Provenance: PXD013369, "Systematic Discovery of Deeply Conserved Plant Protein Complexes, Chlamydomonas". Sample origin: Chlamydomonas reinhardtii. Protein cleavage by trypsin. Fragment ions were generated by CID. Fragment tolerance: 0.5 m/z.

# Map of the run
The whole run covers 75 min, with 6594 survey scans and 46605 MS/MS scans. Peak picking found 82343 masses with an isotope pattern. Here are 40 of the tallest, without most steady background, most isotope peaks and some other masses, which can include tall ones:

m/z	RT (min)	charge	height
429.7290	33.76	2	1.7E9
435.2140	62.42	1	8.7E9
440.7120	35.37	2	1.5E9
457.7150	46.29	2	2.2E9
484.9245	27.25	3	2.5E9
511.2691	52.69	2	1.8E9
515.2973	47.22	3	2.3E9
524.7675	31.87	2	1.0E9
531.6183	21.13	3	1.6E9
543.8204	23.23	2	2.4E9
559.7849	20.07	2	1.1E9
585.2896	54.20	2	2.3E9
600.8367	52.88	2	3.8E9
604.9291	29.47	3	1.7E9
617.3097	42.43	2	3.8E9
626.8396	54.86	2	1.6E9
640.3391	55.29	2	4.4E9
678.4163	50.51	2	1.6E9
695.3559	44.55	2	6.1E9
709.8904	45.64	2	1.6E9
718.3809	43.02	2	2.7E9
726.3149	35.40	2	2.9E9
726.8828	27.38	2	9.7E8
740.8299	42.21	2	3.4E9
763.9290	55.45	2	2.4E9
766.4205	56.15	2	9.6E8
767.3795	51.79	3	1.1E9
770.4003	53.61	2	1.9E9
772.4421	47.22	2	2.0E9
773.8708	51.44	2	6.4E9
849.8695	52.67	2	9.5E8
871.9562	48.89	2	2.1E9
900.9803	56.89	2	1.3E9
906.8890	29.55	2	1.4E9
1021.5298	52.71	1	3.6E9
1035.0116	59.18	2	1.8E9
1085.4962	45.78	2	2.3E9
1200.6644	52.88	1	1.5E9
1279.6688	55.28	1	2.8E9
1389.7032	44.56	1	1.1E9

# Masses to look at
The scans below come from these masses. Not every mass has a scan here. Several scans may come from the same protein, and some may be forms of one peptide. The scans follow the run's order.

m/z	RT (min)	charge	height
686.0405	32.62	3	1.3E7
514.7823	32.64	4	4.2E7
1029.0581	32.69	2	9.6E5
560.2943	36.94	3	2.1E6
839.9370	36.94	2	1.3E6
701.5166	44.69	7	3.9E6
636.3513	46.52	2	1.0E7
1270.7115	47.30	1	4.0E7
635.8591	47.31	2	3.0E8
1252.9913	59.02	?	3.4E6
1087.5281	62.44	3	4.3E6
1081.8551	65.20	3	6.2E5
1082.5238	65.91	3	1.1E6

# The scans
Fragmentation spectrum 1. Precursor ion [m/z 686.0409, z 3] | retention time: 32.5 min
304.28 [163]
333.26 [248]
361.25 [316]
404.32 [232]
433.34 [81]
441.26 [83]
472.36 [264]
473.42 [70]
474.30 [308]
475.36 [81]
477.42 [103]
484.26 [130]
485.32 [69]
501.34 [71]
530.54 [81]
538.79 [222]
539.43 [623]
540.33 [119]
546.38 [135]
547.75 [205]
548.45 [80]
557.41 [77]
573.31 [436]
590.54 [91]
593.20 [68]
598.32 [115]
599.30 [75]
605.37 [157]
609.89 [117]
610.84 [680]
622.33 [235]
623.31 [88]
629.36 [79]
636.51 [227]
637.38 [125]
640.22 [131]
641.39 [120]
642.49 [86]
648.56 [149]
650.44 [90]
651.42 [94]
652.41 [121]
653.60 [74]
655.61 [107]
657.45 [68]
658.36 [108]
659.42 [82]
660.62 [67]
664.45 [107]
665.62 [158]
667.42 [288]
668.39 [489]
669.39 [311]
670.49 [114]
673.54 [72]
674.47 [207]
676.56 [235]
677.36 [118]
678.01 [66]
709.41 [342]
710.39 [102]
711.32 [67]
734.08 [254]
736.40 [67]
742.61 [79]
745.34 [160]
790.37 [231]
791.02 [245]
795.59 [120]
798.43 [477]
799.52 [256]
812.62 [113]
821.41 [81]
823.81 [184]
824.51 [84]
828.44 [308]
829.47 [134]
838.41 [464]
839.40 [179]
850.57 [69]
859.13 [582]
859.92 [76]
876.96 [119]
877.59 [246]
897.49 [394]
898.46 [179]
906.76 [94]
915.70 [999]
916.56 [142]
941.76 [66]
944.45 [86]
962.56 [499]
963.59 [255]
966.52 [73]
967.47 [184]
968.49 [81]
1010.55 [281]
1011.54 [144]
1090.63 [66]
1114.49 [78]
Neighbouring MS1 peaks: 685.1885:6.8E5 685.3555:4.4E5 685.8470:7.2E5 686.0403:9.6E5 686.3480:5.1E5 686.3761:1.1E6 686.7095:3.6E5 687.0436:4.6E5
ID: IILHLKEDQKEYLEER
How sure: 99%
From: Histidine kinase/HSP90-like ATPase domain-containing protein (CHLRE_09g386750v5, A8J1U1)
Annotated peaks:
304.28	y2
433.34	y3
477.42	b4
546.38	y4
547.75	y8++
573.31	y13+++
590.54	b5
605.37	y9++
609.89	b10++
610.84	y14+++
674.47	b11++
709.41	y5
710.39	y5 M+1
734.08	y11++
790.37	y12++
812.62	b13++
821.41	y6-NH3
838.41	y6
839.40	y6 M+1
859.13	y13++
876.96	b14++
915.70	y14++
941.76	b15++
962.56	b8
963.59	b8 M+1
966.52	y7
1090.63	b9

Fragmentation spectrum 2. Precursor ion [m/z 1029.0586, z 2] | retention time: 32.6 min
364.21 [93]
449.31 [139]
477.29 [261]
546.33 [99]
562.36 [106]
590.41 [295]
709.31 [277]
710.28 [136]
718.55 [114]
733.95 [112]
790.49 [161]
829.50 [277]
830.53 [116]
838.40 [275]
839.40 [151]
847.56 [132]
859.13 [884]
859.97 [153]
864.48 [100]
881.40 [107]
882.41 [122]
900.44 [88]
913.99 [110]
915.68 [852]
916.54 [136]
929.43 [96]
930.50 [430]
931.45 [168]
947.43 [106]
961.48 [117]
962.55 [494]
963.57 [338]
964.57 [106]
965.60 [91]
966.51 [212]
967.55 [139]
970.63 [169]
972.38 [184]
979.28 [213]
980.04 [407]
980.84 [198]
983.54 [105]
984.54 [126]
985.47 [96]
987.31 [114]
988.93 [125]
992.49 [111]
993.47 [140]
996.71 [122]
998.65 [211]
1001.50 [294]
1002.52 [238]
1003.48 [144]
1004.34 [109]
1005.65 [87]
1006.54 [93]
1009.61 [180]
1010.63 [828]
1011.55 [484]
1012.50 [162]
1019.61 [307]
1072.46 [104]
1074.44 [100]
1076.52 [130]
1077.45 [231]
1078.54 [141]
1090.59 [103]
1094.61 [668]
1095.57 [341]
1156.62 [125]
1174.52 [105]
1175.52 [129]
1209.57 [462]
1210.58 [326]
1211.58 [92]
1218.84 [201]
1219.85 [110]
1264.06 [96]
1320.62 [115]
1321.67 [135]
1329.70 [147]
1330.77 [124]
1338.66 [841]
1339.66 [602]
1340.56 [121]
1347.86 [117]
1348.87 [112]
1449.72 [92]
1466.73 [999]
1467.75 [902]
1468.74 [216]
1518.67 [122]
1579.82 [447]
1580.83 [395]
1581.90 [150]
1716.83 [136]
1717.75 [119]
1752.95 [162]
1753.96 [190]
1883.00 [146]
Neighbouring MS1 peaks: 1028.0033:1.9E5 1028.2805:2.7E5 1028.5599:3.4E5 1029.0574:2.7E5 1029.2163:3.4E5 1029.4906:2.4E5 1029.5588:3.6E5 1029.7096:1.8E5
ID: IILHLKEDQKEYLEER isolated at M+1
How sure: 99%
From: Histidine kinase/HSP90-like ATPase domain-containing protein (CHLRE_09g386750v5, A8J1U1)
Annotated peaks:
449.31	a4
477.29	b4
546.33	y4
562.36	a5
590.41	b5
709.31	y5
710.28	y5 M+1
718.55	b6
733.95	y11++
790.49	y12++
829.50	b7-H2O
838.40	y6
839.40	y6 M+1
847.56	b7
859.13	y13++
915.68	y14++
962.55	b8
963.57	b8 M+1
966.51	y7
967.55	y7 M+1
1019.61	prec-H2O++
1076.52	y8-H2O
1090.59	b9
1094.61	y8
1095.57	y8 M+1
1209.57	y9
1210.58	y9 M+1
1218.84	b10
1219.85	b10 M+1
1320.62	y10-H2O
1329.70	b11-H2O
1338.66	y10
1339.66	y10 M+1
1347.86	b11
1348.87	b11 M+1
1449.72	y11-NH3
1466.73	y11
1467.75	y11 M+1
1579.82	y12
1580.83	y12 M+1
1716.83	y13
1717.75	y13 M+1
1752.95	b14
1753.96	b14 M+1

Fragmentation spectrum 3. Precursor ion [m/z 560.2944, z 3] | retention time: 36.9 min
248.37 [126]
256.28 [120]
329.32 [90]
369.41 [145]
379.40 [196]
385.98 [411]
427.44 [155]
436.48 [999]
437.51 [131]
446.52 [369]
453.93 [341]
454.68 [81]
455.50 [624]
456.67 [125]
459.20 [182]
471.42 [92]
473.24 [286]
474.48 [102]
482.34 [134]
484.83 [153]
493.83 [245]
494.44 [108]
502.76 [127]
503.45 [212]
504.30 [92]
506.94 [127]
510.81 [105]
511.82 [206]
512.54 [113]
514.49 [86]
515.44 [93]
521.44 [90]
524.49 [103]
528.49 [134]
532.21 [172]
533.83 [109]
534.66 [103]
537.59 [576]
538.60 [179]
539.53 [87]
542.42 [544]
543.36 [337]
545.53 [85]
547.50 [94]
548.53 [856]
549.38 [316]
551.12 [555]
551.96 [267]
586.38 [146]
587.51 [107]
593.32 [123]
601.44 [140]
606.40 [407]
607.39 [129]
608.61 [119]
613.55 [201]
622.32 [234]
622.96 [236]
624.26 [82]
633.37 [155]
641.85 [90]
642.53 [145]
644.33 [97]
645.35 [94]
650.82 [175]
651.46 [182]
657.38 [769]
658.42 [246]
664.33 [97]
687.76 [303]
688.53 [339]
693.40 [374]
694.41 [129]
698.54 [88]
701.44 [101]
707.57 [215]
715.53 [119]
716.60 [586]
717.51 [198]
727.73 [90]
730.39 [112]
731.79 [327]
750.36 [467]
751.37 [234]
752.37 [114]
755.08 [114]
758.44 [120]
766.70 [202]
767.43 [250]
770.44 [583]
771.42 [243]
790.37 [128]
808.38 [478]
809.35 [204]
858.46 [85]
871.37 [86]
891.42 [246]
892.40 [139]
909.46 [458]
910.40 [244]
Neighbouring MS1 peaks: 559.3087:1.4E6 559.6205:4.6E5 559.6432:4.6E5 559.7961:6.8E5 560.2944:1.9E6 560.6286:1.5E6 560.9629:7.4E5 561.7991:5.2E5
ID: KADGTLAITDSGIGMTK
How sure: 99%
From: Histidine kinase/HSP90-like ATPase domain-containing protein (CHLRE_09g386750v5, A8J1U1)
Annotated peaks:
329.32	b7++
385.98	b8++
436.48	b9++
455.50	y9++
473.24	b5
493.83	b10++
511.82	y10++
537.59	b11++
547.50	y11++
549.38	y5
586.38	b6
606.40	y6
607.39	y6 M+1
622.32	b13++
650.82	b14++
657.38	b7
658.42	b7 M+1
693.40	y7
694.41	y7 M+1
716.60	b15++
770.44	b8
771.42	b8 M+1
808.38	y8
809.35	y8 M+1
909.46	y9
910.40	y9 M+1

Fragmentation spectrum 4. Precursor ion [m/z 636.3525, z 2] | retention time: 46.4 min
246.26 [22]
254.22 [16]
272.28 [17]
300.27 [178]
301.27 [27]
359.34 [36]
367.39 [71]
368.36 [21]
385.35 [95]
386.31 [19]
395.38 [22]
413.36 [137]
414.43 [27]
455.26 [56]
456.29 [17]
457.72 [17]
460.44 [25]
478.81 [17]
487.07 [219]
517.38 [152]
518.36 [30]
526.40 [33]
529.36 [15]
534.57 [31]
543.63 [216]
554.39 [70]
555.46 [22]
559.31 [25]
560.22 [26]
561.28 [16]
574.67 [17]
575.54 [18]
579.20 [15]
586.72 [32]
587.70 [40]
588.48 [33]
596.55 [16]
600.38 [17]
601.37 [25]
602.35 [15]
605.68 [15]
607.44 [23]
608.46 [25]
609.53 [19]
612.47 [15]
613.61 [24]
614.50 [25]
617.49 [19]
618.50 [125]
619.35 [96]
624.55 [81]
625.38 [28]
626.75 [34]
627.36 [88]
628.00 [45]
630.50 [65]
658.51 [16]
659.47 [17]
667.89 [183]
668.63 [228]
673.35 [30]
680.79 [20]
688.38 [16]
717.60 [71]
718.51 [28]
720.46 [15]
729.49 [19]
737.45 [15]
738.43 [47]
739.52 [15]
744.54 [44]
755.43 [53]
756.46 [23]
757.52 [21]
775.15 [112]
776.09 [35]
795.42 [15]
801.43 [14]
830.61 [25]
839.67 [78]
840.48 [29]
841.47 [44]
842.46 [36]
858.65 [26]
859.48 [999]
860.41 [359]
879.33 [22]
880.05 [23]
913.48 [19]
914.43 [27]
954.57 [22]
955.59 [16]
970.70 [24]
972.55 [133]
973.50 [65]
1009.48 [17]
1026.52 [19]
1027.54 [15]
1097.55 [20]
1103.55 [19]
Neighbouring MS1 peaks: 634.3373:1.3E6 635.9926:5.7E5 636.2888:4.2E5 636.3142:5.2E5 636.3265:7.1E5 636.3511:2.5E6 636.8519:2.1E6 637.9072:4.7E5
ID: ADLIN(deam)NLGTIAR
How sure: 90%
Runners-up: ADLINN(deam)LGTIAR [5%]
The peaks do not settle the modification site.
From: Histidine kinase/HSP90-like ATPase domain-containing protein (CHLRE_09g386750v5, A8J1U1)
Annotated peaks, taking the likeliest candidate:
246.26	y2
300.27	b3
359.34	y3
385.35	a4
395.38	b4-H2O
413.36	b4
414.43	b4 M+1
460.44	y4
487.07	y9++
517.38	y5
518.36	y5 M+1
543.63	y10++
624.55	b6-H2O
627.36	prec-H2O++
630.50	y6
738.43	b7-NH3
739.52	b7-NH3 M+1
744.54	y7
755.43	b7
756.46	b7 M+1
841.47	y8-H2O
859.48	y8
860.41	y8 M+1
954.57	y9-H2O
972.55	y9
973.50	y9 M+1
1097.55	b11

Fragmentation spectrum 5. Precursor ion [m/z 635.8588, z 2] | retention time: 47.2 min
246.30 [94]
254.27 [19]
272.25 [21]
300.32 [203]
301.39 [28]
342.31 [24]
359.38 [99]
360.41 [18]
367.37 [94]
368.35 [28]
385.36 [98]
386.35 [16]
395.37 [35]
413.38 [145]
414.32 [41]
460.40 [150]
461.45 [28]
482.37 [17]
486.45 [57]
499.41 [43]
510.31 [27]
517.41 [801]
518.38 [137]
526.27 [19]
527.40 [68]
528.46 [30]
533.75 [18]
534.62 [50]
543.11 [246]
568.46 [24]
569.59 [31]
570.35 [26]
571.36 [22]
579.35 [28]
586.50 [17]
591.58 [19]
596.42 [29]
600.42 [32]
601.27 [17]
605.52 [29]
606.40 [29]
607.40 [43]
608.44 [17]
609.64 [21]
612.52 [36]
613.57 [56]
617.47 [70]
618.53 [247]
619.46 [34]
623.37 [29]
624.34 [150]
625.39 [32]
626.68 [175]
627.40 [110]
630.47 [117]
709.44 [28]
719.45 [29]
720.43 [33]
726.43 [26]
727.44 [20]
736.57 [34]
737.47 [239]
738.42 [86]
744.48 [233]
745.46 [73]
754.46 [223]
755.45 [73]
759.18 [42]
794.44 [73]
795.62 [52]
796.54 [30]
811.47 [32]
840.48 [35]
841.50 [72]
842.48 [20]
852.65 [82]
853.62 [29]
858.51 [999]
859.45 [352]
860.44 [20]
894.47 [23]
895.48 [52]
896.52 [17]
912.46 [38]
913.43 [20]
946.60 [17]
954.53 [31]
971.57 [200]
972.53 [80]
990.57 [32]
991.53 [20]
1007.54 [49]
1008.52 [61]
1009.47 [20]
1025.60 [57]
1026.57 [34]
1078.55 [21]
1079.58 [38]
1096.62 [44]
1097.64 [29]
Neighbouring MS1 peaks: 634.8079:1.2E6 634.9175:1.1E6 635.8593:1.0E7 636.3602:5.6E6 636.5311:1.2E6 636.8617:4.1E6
Compared with scan 4, this peptide measures about 0.99 Da lighter. Shared peaks include scan 4's b3, b4, y2, y3, y4, y5, y6 and y7.
ID: ADLINNLGTIAR
How sure: 99%
From: Histidine kinase/HSP90-like ATPase domain-containing protein (CHLRE_09g386750v5, A8J1U1)
Annotated peaks:
246.30	y2
272.25	a3
300.32	b3
342.31	y3-NH3
359.38	y3
360.41	y3 M+1
385.36	a4
395.37	b4-H2O
413.38	b4
414.32	b4 M+1
460.40	y4
461.45	y4 M+1
510.31	b5-NH3
517.41	y5
518.38	y5 M+1
527.40	b5
528.46	b5 M+1
543.11	y10++
612.52	y6-H2O
623.37	b6-H2O
624.34	b6-NH3
625.39	b6-NH3 M+1
630.47	y6
736.57	b7-H2O
737.47	b7-NH3
738.42	b7-NH3 M+1
744.48	y7
745.46	y7 M+1
754.46	b7
755.45	b7 M+1
794.44	b8-NH3
811.47	b8
841.50	y8-NH3
842.48	y8-NH3 M+1
858.51	y8
859.45	y8 M+1
894.47	b9-H2O
895.48	b9-NH3
896.52	b9-NH3 M+1
971.57	y9
972.53	y9 M+1
1025.60	b10
1026.57	b10 M+1
1079.58	b11-NH3
1096.62	b11
1097.64	b11 M+1

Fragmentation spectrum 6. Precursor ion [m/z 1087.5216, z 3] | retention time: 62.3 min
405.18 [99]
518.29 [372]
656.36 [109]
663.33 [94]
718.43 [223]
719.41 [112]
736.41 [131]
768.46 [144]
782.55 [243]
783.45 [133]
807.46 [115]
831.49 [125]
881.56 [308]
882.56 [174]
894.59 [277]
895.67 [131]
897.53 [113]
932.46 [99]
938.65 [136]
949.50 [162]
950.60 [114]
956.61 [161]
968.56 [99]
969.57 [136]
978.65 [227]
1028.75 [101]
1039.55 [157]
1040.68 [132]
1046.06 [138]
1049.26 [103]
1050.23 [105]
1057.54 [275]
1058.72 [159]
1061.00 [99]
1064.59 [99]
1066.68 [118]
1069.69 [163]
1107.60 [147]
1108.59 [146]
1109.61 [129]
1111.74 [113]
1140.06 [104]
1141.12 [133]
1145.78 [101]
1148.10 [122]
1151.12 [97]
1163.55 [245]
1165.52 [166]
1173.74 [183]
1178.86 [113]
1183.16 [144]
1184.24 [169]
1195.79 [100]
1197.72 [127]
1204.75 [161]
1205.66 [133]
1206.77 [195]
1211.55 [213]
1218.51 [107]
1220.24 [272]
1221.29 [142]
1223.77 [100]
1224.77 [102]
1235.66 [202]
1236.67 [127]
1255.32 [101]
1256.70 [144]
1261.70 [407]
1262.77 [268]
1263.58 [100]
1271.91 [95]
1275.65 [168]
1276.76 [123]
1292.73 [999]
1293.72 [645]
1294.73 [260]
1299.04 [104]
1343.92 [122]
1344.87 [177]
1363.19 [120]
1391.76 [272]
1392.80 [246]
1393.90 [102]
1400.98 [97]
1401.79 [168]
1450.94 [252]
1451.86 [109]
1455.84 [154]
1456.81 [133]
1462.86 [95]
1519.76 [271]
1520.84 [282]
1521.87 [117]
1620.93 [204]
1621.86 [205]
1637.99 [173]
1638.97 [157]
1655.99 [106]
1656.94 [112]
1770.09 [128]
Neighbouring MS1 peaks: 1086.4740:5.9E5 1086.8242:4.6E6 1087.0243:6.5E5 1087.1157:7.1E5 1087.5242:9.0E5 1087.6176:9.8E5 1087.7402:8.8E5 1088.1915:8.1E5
ID: AFMEALSAGADVSM(ox)IGQFGVGFYSAYLVADR isolated at M+1
How sure: 98%
From: Histidine kinase/HSP90-like ATPase domain-containing protein (CHLRE_09g386750v5, A8J1U1)
Annotated peaks:
663.33	b6
718.43	y6-H2O
719.41	y6-H2O M+1
736.41	y6
807.46	y7
894.59	y8
895.67	y8 M+1
949.50	b10
1028.75	b21++
1039.55	y9-H2O
1040.68	y9-H2O M+1
1049.26	y19++
1057.54	y9
1058.72	y9 M+1
1064.59	b11
1163.55	b12
1204.75	y10
1205.66	y10 M+1
1220.24	y23++
1261.70	y11
1400.98	b27++
1455.84	y28++

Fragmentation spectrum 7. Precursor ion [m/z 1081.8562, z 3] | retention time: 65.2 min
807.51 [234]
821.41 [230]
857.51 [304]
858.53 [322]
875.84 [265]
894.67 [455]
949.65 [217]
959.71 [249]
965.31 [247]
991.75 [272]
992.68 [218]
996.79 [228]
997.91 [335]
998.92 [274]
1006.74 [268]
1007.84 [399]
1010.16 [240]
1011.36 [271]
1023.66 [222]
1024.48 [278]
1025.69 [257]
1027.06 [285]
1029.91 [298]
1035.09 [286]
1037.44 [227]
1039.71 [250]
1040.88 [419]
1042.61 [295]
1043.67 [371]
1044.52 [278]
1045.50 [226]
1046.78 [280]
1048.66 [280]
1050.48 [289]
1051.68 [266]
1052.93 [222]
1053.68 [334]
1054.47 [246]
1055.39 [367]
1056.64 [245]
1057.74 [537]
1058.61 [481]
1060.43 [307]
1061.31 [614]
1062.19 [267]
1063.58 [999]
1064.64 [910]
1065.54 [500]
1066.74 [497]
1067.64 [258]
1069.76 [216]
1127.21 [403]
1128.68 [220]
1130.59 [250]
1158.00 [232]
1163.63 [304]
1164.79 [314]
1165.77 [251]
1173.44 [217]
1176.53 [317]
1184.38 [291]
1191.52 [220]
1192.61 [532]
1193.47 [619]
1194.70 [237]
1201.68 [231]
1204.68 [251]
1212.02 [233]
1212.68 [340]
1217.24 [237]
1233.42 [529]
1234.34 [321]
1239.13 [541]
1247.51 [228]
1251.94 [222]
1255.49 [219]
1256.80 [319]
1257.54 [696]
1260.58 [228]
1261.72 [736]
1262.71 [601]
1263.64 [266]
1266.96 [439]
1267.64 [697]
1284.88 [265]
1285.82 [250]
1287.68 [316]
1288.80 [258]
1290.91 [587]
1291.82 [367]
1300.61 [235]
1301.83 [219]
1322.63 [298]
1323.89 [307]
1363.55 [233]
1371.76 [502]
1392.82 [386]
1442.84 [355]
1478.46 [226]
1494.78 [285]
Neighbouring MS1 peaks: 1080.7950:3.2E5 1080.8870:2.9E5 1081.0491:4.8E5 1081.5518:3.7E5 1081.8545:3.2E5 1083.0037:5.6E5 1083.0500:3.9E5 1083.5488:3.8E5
ID: AFMEALSAGADVSMIGQFGVGFYSAYLVADR
How sure: 90%
From: Histidine kinase/HSP90-like ATPase domain-containing protein (CHLRE_09g386750v5, A8J1U1)
Annotated peaks:
807.51	y7
821.41	b8
875.84	y16++
894.67	y8
949.65	b10
997.91	y18++
1039.71	y9-H2O
1057.74	y9
1163.63	b12
1204.68	y10
1261.72	y11
1262.71	y11 M+1
1392.82	b27++
1494.78	b15

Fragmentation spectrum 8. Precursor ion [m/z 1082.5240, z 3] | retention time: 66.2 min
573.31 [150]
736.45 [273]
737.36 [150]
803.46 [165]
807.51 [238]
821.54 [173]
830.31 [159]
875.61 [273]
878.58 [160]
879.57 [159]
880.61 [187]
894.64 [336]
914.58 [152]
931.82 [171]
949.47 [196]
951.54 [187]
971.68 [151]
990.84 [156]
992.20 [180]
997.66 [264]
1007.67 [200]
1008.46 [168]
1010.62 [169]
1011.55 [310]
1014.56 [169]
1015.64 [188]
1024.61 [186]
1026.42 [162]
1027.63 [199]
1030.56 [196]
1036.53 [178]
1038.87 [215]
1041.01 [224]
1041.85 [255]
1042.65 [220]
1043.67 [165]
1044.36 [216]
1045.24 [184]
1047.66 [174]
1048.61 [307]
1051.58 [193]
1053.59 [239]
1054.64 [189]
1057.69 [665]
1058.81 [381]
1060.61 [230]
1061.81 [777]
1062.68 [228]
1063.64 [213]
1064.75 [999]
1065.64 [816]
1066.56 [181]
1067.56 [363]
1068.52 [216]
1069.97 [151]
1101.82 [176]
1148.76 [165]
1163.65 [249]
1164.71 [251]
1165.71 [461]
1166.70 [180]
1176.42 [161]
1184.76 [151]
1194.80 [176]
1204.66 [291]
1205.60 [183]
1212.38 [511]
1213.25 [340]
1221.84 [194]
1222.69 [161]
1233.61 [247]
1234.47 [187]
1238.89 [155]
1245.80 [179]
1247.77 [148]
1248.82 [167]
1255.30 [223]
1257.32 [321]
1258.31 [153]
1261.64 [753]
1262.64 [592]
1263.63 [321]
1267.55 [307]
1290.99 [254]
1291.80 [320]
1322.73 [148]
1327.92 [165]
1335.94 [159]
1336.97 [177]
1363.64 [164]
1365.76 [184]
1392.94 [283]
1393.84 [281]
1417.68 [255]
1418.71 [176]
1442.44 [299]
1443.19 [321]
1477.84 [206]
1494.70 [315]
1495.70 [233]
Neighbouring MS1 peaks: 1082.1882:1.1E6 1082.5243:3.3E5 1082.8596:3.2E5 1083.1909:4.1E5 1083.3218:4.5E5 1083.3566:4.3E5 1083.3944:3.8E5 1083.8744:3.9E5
ID: AFMEALSAGADVSMIGQFGVGFYSAYLVADR isolated at M+2
How sure: 99%
From: Histidine kinase/HSP90-like ATPase domain-containing protein (CHLRE_09g386750v5, A8J1U1)
Annotated peaks:
573.31	y5
736.45	y6
737.36	y6 M+1
803.46	b8-H2O
807.51	y7
821.54	b8
875.61	y16++
878.58	b9
894.64	y8
949.47	b10
992.20	b20++
997.66	y18++
1011.55	b21-H2O++
1041.01	y19++
1057.69	y9
1058.81	y9 M+1
1064.75	b11
1065.64	b11 M+1
1163.65	b12
1204.66	y10
1205.60	y10 M+1
1212.38	y23++
1247.77	y24++
1261.64	y11
1262.64	y11 M+1
1392.94	b27++
1417.68	y13
1418.71	y13 M+1
1442.44	b28++
1477.84	b29++
1494.70	b15
1495.70	b15 M+1

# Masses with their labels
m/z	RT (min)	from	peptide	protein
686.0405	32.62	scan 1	IILHLKEDQKEYLEER	Histidine kinase/HSP90-like ATPase domain-containing protein (A8J1U1)
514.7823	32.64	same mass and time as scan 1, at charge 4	IILHLKEDQKEYLEER	Histidine kinase/HSP90-like ATPase domain-containing protein (A8J1U1)
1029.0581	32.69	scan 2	IILHLKEDQKEYLEER isolated at M+1	Histidine kinase/HSP90-like ATPase domain-containing protein (A8J1U1)
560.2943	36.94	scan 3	KADGTLAITDSGIGMTK	Histidine kinase/HSP90-like ATPase domain-containing protein (A8J1U1)
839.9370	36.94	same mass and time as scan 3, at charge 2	KADGTLAITDSGIGMTK	Histidine kinase/HSP90-like ATPase domain-containing protein (A8J1U1)
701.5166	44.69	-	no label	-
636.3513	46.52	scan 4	ADLIN(deam)NLGTIAR (site uncertain)	Histidine kinase/HSP90-like ATPase domain-containing protein (A8J1U1)
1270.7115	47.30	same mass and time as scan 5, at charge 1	ADLINNLGTIAR	Histidine kinase/HSP90-like ATPase domain-containing protein (A8J1U1)
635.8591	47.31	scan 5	ADLINNLGTIAR	Histidine kinase/HSP90-like ATPase domain-containing protein (A8J1U1)
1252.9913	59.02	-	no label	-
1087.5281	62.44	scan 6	AFMEALSAGADVSM(ox)IGQFGVGFYSAYLVADR isolated at M+1	Histidine kinase/HSP90-like ATPase domain-containing protein (A8J1U1)
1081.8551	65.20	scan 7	AFMEALSAGADVSMIGQFGVGFYSAYLVADR	Histidine kinase/HSP90-like ATPase domain-containing protein (A8J1U1)
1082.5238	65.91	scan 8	AFMEALSAGADVSMIGQFGVGFYSAYLVADR isolated at M+2	Histidine kinase/HSP90-like ATPase domain-containing protein (A8J1U1)

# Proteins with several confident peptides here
- Scans 1, 2, 3, 4, 5, 6, 7 and 8: 4 peptides of Histidine kinase/HSP90-like ATPase domain-containing protein (CHLRE_09g386750v5, A8J1U1). These scans cover residues 74-102, 107-137 and 177-192 of its 705 residues.